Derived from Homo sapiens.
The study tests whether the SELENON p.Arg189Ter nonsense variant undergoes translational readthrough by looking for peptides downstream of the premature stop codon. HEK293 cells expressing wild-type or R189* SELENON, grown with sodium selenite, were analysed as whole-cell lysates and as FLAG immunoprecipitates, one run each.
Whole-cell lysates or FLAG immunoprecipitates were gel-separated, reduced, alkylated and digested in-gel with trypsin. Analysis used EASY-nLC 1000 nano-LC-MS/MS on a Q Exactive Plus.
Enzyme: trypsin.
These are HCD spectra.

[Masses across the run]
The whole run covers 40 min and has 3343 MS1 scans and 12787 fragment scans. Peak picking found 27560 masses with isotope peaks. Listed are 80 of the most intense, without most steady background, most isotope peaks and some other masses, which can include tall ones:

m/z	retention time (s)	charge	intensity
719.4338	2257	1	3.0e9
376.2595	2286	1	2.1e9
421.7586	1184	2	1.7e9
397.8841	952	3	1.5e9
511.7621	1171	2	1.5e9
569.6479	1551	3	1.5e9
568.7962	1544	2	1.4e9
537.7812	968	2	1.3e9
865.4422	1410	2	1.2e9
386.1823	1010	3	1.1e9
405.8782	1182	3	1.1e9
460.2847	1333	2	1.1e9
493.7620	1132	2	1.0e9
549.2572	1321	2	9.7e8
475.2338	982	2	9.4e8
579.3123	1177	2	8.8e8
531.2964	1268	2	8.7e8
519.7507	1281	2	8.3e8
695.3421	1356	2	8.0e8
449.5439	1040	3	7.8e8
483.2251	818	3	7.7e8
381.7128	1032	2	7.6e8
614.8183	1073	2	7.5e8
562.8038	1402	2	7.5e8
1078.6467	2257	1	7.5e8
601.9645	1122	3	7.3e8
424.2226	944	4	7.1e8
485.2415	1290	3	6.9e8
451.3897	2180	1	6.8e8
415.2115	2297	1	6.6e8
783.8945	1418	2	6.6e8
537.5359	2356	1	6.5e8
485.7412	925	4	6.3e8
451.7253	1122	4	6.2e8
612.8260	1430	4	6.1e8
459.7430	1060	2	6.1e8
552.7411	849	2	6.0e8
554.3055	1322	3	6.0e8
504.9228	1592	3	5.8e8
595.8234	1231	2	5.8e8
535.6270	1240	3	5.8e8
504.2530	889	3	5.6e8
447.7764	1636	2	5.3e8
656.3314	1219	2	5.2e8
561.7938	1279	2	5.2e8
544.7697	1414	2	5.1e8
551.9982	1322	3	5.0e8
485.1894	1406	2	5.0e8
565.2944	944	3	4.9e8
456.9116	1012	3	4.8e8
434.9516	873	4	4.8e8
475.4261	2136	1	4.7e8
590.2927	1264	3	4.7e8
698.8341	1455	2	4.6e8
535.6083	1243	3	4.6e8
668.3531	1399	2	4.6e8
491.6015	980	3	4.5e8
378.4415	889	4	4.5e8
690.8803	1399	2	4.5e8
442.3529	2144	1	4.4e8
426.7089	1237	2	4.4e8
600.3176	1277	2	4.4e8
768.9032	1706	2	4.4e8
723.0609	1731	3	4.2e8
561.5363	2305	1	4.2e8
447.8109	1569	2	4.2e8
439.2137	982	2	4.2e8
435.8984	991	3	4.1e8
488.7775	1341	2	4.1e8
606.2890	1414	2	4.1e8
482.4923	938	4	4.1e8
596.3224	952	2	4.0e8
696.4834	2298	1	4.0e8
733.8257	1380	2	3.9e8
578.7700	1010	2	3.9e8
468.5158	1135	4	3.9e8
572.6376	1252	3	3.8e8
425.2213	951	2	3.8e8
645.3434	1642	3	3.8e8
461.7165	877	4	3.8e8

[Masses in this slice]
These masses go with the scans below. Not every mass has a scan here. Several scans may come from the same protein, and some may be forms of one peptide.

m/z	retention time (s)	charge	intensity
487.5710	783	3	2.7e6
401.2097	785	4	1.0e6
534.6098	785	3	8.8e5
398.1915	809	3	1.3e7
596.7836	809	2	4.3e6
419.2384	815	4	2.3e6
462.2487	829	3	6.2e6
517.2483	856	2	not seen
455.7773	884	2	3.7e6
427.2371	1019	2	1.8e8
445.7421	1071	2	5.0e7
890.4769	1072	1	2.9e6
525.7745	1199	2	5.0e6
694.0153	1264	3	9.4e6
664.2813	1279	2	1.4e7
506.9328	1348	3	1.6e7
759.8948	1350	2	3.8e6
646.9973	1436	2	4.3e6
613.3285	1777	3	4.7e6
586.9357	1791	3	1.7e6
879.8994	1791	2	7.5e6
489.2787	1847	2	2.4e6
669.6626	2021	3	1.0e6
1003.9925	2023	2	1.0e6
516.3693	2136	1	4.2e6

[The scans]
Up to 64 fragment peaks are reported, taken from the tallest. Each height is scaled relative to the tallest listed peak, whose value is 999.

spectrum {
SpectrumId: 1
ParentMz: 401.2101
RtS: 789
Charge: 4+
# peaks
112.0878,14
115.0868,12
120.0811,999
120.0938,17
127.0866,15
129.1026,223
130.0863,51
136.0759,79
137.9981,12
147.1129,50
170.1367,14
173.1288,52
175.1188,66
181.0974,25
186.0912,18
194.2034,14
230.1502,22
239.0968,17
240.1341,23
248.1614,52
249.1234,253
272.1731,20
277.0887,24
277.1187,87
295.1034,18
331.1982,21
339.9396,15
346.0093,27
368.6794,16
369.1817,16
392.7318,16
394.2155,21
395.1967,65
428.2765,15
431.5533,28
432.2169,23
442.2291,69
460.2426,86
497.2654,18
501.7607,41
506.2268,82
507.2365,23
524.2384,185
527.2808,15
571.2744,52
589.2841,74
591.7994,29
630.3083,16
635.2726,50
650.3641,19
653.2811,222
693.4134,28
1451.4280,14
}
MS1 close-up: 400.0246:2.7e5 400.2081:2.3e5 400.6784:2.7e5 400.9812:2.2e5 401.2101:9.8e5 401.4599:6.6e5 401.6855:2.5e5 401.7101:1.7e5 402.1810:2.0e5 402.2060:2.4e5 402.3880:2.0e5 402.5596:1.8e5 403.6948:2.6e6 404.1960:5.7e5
Ion assignments: 175.12 y1, 272.17 y2, 428.28 y3, 392.73 y6^2, 527.28 y9^2, 591.80 y10^2, 112.09 imm R-NH3, 136.08 imm Y
Assignment: KYQEGPDAERRPR (probable)
Source protein: G-protein-signaling modulator 1 (GPSM1, Q86YR5)

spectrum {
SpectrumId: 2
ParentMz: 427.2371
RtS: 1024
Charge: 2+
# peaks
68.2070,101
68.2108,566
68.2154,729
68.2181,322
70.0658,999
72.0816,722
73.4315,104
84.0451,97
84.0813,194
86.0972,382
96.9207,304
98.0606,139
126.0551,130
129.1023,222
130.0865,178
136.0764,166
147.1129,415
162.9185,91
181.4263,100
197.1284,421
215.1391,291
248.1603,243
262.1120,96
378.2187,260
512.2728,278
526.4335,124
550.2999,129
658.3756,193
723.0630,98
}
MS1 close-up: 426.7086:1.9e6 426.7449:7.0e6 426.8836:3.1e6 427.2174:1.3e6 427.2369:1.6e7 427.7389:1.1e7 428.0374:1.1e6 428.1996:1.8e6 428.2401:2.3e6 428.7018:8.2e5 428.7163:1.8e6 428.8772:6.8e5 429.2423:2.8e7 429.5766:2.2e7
Ion assignments: no assignments
Assignment: none found

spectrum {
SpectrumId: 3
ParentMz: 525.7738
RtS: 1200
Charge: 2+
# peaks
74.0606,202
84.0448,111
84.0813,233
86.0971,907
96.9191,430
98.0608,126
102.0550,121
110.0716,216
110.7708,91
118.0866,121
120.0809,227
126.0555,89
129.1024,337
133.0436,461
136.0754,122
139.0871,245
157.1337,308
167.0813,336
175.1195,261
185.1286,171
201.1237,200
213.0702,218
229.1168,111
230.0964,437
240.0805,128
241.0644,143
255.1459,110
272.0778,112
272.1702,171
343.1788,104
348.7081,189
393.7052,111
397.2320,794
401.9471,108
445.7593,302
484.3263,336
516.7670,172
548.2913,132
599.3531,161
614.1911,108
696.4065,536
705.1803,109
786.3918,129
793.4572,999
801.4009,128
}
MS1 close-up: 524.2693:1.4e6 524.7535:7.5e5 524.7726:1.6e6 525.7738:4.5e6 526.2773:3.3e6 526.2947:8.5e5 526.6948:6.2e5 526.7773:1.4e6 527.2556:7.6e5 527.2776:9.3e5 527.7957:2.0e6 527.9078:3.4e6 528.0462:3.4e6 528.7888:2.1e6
Ion assignments: 175.12 y1, 272.17 y2, 484.33 y4, 599.35 y5, 696.41 y6, 348.71 y6^2, 793.46 y7, 397.23 y7^2, 445.76 y8^2, 255.15 y2-NH3, 240.08 b2-H2O, 133.04 a1, 230.10 a2, 516.77 p-H2O^2, 86.10 imm L/I
Assignment: C(cam)PPPDVLPR (confident)
Source protein: G-protein-signaling modulator 1 (GPSM1, Q86YR5)

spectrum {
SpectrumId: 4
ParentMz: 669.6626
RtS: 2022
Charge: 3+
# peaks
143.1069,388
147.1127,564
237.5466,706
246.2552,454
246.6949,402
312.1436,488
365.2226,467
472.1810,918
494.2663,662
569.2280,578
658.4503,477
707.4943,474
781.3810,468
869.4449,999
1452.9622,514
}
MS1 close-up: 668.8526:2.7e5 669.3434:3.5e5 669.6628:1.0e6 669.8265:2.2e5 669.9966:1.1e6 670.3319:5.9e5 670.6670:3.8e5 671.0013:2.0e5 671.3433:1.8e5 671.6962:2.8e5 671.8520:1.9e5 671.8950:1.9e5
Ion assignments: 147.11 y1, 365.22 y3, 494.27 y4, 869.44 y7, 472.18 b4, 569.23 b5, 781.38 b7
Assignment: NQDNPVIDEIDFLEAFK (probable)
Source protein: ATPase family gene 2 protein homolog B (AFG2B, Q9BVQ7)

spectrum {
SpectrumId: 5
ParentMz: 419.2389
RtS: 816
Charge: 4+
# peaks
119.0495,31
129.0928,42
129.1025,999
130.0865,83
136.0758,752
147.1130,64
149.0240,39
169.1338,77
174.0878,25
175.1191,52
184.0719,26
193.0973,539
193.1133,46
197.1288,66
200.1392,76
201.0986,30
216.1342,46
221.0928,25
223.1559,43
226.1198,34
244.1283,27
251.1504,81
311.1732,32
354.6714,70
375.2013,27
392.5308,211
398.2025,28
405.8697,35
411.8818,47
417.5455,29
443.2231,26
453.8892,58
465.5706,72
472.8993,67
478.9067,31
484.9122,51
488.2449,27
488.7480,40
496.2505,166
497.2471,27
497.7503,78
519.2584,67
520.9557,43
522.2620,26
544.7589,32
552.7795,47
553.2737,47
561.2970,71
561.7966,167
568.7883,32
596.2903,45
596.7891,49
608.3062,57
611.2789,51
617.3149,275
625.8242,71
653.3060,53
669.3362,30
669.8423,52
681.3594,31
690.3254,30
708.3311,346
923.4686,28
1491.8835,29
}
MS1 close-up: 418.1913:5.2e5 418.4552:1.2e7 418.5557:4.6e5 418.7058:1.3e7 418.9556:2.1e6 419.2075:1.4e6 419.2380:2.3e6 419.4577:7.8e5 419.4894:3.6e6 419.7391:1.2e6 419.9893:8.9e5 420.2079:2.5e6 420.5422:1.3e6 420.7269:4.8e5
Ion assignments: 175.12 y1, 496.25 y4, 611.28 y5, 708.33 y6, 354.67 y6^2, 923.47 y8, 519.26 y9^2, 568.79 y10^2, 617.31 y11^2, 411.88 y11^3, 681.36 y12^2, 520.96 y14^3, 690.33 y6-H2O, 608.31 y11-H2O^2, 311.17 PVN internal, 398.20 PVNS internal, 136.08 imm Y
Assignment: IKAKPVNSKPDSAYR (confident)
Source protein: Fatty acid CoA ligase Acsl3 (ACSL3, O95573)

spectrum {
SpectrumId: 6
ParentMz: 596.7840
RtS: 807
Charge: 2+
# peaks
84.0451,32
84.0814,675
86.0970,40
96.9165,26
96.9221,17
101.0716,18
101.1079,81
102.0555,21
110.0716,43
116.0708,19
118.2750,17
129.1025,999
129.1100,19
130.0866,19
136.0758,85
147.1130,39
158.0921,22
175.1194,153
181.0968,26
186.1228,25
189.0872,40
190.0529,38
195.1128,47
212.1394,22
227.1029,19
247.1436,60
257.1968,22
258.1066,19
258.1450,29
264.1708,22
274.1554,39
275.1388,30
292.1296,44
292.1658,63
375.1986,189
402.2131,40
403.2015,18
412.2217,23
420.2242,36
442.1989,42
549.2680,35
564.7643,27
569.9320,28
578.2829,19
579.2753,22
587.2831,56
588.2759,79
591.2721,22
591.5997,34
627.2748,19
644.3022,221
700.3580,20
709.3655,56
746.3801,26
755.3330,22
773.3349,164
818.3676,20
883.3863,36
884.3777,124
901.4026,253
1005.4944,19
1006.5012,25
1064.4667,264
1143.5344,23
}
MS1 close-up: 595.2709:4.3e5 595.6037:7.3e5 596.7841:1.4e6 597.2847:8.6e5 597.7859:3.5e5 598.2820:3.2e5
Ion assignments: 175.12 y1, 375.20 y3, 587.28 y5, 644.30 y6, 901.40 y8, 1064.47 y9, 292.17 b2, 420.22 b3, 549.27 b4, 818.37 b7, 158.09 y1-NH3, 627.27 y6-NH3, 755.33 y7-H2O, 883.39 y8-H2O, 884.38 y8-NH3, 442.20 y8-H2O^2, 274.16 b2-H2O, 275.14 b2-NH3, 402.21 b3-H2O, 403.20 b3-NH3, 101.11 a1, 264.17 a2, 588.28 p-NH3^2, 258.11 QE internal, 292.13 YQ internal, 84.05 imm E-H2O, 84.08 imm K-NH3, 101.07 imm Q, 102.06 imm E, 136.08 imm Y
Assignment: KYQEGPDAER (confident)
Source protein: G-protein-signaling modulator 1 (GPSM1, Q86YR5)

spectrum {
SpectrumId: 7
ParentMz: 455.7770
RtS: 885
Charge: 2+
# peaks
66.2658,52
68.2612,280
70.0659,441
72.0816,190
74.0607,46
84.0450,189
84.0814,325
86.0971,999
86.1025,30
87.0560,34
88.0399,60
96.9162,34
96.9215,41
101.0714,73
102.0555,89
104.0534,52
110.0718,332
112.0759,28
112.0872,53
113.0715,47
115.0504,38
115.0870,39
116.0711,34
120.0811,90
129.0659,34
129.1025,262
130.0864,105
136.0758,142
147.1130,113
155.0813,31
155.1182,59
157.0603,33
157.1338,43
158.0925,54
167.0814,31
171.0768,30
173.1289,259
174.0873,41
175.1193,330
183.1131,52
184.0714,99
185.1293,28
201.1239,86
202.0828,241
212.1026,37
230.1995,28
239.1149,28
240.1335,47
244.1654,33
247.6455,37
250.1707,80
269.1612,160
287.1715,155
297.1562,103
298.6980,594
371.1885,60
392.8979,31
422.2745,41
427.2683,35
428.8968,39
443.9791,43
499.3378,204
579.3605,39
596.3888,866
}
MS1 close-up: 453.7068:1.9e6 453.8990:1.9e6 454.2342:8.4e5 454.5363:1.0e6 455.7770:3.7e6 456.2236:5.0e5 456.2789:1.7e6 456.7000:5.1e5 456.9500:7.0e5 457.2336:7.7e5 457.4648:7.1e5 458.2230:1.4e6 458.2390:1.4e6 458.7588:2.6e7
Ion assignments: 175.12 y1, 499.34 y4, 250.17 y4^2, 596.39 y5, 298.70 y5^2, 427.27 y8^2, 115.05 b2, 202.08 b3, 158.09 y1-NH3, 579.36 y5-NH3, 184.07 b3-H2O, 297.16 b4-H2O, 87.06 a2, 174.09 a3, 173.13 SL-CO internal, 183.11 SL-H2O internal, 201.12 SL internal, 422.27 PPVK internal, 70.07 imm P, 72.08 imm V, 84.08 imm K-NH3, 86.10 imm L/I, 112.09 imm R-NH3
Assignment: GGSLPPVKR (confident)
Source protein: Metastasis-associated protein MTA1 (MTA1, Q13330)

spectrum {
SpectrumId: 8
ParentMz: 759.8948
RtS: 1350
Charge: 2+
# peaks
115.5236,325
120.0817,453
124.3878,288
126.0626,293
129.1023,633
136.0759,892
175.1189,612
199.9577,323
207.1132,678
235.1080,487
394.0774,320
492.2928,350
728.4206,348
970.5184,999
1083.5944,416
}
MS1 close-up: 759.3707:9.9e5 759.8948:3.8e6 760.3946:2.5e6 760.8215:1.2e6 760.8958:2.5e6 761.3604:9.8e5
Ion assignments: 175.12 y1, 492.29 y4, 728.42 y6, 970.52 y9, 235.11 b2, 207.11 a2, 120.08 imm F, 136.08 imm Y
Assignment: AYSNLGNAHVFLGR (probable)
Source protein: G-protein-signaling modulator 1 (GPSM1, Q86YR5)

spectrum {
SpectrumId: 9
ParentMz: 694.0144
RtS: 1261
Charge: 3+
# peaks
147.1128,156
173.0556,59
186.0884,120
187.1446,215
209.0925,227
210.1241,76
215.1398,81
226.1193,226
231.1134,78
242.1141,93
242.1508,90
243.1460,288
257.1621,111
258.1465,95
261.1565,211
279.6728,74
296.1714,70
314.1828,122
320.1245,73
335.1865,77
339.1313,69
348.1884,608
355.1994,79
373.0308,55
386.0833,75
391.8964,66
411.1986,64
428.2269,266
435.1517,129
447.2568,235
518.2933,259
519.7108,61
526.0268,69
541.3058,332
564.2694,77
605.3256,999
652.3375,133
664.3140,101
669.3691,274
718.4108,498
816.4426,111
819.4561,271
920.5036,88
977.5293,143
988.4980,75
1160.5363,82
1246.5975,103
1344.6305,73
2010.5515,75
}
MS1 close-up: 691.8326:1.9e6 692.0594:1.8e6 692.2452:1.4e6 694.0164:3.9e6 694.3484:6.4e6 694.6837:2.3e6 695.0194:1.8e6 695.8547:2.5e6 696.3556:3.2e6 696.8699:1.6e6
Ion assignments: 147.11 y1, 261.16 y2, 348.19 y3, 447.26 y4, 518.29 y5, 605.33 y6, 718.41 y7, 819.46 y8, 920.50 y9, 977.53 y10, 243.15 b2, 314.18 b3, 428.23 b4, 541.31 b5, 669.37 b6, 335.19 b6^2, 816.44 b7, 1160.54 b11, 1246.60 y13-H2O, 226.12 b2-NH3, 296.17 b3-H2O, 411.20 b4-NH3, 652.34 b6-NH3, 1344.63 b13-H2O, 173.06 GD internal, 186.09 AN internal, 187.14 TI-CO internal, 215.14 TI internal, 242.15 IQ internal, 258.15 SAV internal, 320.12 FGD internal, 435.15 FGDN(deam) internal
Assignment: NKANIQFGDN(deam)GTTISAVSNK (probable)
Source protein: Lysosome membrane protein 2 (SCARB2, Q14108)

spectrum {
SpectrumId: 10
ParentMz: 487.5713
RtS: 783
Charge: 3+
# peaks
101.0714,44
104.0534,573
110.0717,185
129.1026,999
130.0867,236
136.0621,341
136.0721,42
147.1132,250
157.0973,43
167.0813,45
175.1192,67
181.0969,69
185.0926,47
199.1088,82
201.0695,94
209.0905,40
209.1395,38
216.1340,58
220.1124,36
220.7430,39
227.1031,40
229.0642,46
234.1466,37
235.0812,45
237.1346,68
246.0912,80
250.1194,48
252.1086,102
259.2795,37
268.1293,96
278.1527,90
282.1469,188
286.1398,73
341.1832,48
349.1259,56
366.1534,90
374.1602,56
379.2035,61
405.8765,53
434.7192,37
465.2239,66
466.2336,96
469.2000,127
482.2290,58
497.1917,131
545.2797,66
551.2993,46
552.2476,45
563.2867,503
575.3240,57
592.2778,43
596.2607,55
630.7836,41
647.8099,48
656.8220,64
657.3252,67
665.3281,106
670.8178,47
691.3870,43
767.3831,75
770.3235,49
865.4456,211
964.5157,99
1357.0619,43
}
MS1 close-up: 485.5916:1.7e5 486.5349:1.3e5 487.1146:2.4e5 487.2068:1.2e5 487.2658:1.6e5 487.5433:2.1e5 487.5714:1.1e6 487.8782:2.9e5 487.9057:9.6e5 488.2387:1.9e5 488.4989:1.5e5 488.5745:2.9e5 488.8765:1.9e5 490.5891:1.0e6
Ion assignments: 147.11 y1, 278.15 y2, 379.20 y3, 466.23 y4, 563.29 y5, 282.15 y5^2, 691.39 y6, 865.45 y8, 964.52 y9, 551.30 y10^2, 405.88 y11^3, 665.33 y12^2, 246.09 b2, 497.19 b4, 596.26 b5, 770.32 b7, 592.28 b11^2, 129.10 y1-H2O, 130.09 y1-NH3, 181.10 y3-H2O^2, 545.28 y5-H2O, 656.82 y12-NH3^2, 229.06 b2-NH3, 469.20 a4, 157.10 PS-CO internal, 167.08 PS-H2O internal, 185.09 PS internal, 209.14 HV-CO internal, 216.13 SK internal, 237.13 HV internal, 252.11 NH internal, 268.13 PST-H2O internal, 286.14 PST internal, 366.15 NNH internal, 465.22 NNHV internal, 104.05 imm M, 110.07 imm H, 657.33 y12-NH3^2 13C
Assignment: MNNHVSSKPSTMK (confident)
Source protein: Fatty acid CoA ligase Acsl3 (ACSL3, O95573)

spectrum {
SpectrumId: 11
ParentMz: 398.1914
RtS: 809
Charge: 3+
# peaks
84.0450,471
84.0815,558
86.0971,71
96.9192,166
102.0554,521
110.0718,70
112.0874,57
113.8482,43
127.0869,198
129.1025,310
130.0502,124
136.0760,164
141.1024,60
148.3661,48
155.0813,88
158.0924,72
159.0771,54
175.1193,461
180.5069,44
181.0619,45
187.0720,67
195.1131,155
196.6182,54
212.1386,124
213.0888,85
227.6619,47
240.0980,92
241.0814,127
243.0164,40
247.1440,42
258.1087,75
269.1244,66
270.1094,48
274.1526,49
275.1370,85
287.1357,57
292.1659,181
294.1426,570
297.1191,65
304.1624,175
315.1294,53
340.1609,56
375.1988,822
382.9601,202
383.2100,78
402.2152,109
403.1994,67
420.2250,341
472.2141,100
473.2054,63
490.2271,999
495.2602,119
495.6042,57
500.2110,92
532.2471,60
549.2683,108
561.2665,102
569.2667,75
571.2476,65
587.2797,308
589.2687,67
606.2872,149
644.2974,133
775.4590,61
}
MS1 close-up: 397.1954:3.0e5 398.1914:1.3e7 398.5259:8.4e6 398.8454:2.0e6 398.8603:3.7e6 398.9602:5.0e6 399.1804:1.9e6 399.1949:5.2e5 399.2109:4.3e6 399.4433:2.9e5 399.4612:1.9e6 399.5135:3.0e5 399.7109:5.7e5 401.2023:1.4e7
The same neutral mass as scan 6, in a different charge state and at about the same time. The peaks in common include scan 6's b2, b3, b4, y1, y3, y5 and y6.
Ion assignments: 175.12 y1, 304.16 y2, 375.20 y3, 490.23 y4, 587.28 y5, 294.14 y5^2, 644.30 y6, 292.17 b2, 420.23 b3, 549.27 b4, 275.14 b4^2, 606.29 b5, 158.09 y1-NH3, 287.14 y2-NH3, 472.21 y4-H2O, 569.27 y5-H2O, 274.15 b2-H2O, 402.22 b3-H2O, 403.20 b3-NH3, 589.27 b5-NH3, 127.09 GP-CO internal, 155.08 GP internal, 159.08 EG-CO internal, 187.07 EG internal, 213.09 PD internal, 240.10 QE-H2O internal, 258.11 QE internal, 270.11 GPD internal, 297.12 QEG-H2O internal, 315.13 QEG internal, 84.05 imm E-H2O, 84.08 imm K-NH3, 102.06 imm E, 112.09 imm R-NH3, 136.08 imm Y
Assignment: KYQEGPDAER (confident)
Source protein: G-protein-signaling modulator 1 (GPSM1, Q86YR5)

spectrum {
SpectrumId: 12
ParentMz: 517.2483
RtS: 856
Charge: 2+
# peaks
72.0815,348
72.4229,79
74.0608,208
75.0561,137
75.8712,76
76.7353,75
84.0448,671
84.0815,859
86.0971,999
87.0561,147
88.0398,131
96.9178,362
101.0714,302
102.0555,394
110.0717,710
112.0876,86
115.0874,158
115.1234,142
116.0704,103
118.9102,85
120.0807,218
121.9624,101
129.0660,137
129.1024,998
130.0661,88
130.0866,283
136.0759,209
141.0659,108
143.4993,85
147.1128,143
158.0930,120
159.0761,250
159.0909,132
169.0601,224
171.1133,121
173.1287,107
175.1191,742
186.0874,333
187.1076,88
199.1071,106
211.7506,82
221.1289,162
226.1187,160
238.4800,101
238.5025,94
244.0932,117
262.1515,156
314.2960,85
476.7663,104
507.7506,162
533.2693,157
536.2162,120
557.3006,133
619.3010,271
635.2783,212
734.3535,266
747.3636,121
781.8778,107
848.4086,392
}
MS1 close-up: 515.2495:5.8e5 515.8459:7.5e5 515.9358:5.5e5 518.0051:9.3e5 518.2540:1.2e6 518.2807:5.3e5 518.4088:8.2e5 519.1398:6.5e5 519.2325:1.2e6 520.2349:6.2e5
Ion assignments: 175.12 y1, 262.15 y2, 619.30 y5, 747.36 y6, 848.41 y7, 186.09 b2, 169.06 b2-NH3, 158.09 a2, 74.06 imm T, 84.04 imm E-H2O, 86.10 imm L/I, 88.04 imm D, 101.07 imm Q, 102.06 imm E, 112.09 imm R-NH3
Assignment: GQTQDEISR (confident)
Source protein: KH homology domain-containing protein 4 (KHDC4, Q7Z7F0)

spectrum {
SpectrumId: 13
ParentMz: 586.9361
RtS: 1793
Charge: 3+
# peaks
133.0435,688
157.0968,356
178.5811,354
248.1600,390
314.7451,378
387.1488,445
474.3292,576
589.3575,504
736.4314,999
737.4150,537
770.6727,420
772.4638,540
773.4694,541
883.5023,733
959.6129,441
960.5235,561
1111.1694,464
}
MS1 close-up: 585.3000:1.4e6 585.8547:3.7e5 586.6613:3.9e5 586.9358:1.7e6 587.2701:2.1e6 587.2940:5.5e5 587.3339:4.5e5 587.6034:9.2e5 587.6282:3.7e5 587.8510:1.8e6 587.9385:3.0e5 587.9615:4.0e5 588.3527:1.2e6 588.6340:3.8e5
Ion assignments: 248.16 y2, 474.33 y4, 589.36 y5, 736.43 y6, 883.50 y7, 133.04 imm C(cam)
Assignment: APSSDEEC(cam)FFDLLTK (probable)
Source protein: G-protein-signaling modulator 1 (GPSM1, Q86YR5)

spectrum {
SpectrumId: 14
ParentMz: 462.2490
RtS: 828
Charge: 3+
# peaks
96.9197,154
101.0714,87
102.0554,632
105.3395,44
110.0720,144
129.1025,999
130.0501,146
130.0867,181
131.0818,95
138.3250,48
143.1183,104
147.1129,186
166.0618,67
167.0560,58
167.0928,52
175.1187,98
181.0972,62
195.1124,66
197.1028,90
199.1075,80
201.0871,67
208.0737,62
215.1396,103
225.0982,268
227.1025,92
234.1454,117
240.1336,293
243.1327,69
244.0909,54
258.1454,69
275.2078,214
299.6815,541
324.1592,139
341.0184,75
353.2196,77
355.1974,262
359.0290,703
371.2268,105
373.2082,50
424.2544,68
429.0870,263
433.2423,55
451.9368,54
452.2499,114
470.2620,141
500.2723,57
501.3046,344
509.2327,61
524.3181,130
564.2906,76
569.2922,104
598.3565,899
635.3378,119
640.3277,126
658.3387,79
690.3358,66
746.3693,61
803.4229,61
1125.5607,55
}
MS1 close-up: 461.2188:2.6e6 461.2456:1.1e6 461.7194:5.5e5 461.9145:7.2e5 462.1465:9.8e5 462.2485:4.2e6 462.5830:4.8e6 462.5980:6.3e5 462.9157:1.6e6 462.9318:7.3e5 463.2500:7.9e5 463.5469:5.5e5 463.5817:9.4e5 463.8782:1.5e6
Ion assignments: 147.11 y1, 275.21 y2, 501.30 y4, 598.36 y5, 299.68 y5^2, 258.15 b2, 371.23 b3, 500.27 b4, 658.34 b6, 129.10 y1-H2O, 130.09 y1-NH3, 355.20 y6-H2O^2, 240.13 b2-H2O, 353.22 b3-H2O, 569.29 b5-H2O, 640.33 b6-H2O, 102.06 a1, 195.11 PP internal, 199.11 EP-CO internal, 201.09 AE internal, 215.14 LE-CO internal, 227.10 EP internal, 243.13 LE internal, 452.25 PPEK internal
Assignment: EKLESAEPPEKK (confident)
Source protein: AT-rich interactive domain-containing protein 3A (ARID3A, Q99856)

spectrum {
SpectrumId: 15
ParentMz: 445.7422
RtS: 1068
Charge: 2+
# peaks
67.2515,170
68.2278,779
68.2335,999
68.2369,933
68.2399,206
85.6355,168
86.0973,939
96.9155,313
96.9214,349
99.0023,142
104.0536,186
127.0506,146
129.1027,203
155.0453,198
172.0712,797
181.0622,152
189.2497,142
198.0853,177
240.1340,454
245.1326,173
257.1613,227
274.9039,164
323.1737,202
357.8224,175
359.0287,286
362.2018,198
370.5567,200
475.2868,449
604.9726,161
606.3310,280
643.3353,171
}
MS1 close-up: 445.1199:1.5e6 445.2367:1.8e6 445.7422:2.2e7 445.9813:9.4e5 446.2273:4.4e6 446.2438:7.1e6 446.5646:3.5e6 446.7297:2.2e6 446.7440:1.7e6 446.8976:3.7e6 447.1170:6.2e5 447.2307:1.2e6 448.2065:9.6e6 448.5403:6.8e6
Ion assignments: 362.20 y3, 475.29 y4, 606.33 y5, 172.07 b2, 129.10 y1-H2O, 155.05 b2-NH3, 257.16 a3, 86.10 imm L/I, 104.05 imm M
Assignment: GNIMLSQK (confident)
Source protein: Peroxisomal multifunctional enzyme type 2 (HSD17B4, P51659)

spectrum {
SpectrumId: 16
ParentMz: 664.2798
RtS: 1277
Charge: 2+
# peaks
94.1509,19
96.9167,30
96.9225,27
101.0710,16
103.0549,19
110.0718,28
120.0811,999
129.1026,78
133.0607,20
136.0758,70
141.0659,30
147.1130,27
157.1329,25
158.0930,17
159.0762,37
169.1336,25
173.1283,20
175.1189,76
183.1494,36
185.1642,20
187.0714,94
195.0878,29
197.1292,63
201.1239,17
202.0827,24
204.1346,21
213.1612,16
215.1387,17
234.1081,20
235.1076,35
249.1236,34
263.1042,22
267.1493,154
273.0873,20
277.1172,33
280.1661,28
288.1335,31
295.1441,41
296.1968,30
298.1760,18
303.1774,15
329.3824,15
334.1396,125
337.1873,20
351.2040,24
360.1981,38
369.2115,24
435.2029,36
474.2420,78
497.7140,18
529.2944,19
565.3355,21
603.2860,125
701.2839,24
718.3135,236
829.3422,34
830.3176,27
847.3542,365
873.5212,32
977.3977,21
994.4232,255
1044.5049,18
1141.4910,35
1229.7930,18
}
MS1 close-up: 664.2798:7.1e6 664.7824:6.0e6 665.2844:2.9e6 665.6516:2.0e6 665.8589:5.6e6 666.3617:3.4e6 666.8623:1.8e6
Ion assignments: 175.12 y1, 303.18 y2, 360.20 y3, 474.24 y4, 603.29 y5, 718.31 y6, 847.35 y7, 994.42 y8, 497.71 y8^2, 1141.49 y9, 187.07 b2, 334.14 b3, 158.09 y1-NH3, 701.28 y6-NH3, 829.34 y7-H2O, 977.40 y8-NH3, 159.08 a2, 235.11 DF-CO internal, 249.12 FE-CO internal, 263.10 DF internal, 267.15 FF-CO internal, 277.12 FE internal, 295.14 FF internal, 101.07 imm Q, 120.08 imm F
Assignment: ADFFEDENGQR (confident)
Source protein: Fatty acid CoA ligase Acsl3 (ACSL3, O95573)

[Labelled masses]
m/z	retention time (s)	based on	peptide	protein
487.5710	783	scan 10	MNNHVSSKPSTMK	ACSL3
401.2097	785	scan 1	KYQEGPDAERRPR	GPSM1
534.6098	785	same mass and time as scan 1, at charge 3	KYQEGPDAERRPR	GPSM1
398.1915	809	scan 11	KYQEGPDAER	GPSM1
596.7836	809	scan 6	KYQEGPDAER	GPSM1
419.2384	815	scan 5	IKAKPVNSKPDSAYR	ACSL3
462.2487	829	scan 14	EKLESAEPPEKK	ARID3A
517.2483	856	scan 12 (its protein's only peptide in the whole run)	GQTQDEISR	KHDC4 (rests on one peptide)
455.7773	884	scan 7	GGSLPPVKR	MTA1
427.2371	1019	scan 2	not assigned	-
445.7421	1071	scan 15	GNIMLSQK	HSD17B4
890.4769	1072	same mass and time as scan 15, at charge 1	GNIMLSQK	HSD17B4
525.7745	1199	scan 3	C(cam)PPPDVLPR	GPSM1
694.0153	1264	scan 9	NKANIQFGDN(deam)GTTISAVSNK	SCARB2
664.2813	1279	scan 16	ADFFEDENGQR	ACSL3
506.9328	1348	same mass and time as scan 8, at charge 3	AYSNLGNAHVFLGR	GPSM1
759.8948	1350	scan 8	AYSNLGNAHVFLGR	GPSM1
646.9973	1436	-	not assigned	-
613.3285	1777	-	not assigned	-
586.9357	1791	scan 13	APSSDEEC(cam)FFDLLTK	GPSM1
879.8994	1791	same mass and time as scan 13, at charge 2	APSSDEEC(cam)FFDLLTK	GPSM1
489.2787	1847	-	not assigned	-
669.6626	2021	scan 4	NQDNPVIDEIDFLEAFK	AFG2B
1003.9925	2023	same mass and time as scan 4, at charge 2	NQDNPVIDEIDFLEAFK	AFG2B
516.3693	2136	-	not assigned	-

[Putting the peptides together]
- Scans 1, 3, 6, 8, 11 and 13: 5 peptides of G-protein-signaling modulator 1 (GPSM1, Q86YR5). These scans cover residues 251-264, 454-466, 490-504 and 616-624 of its 675 residues.
- Scans 5, 10 and 16: 3 peptides of Fatty acid CoA ligase Acsl3 (ACSL3, O95573). These scans cover residues 1-13, 55-69 and 548-558 of its 720 residues.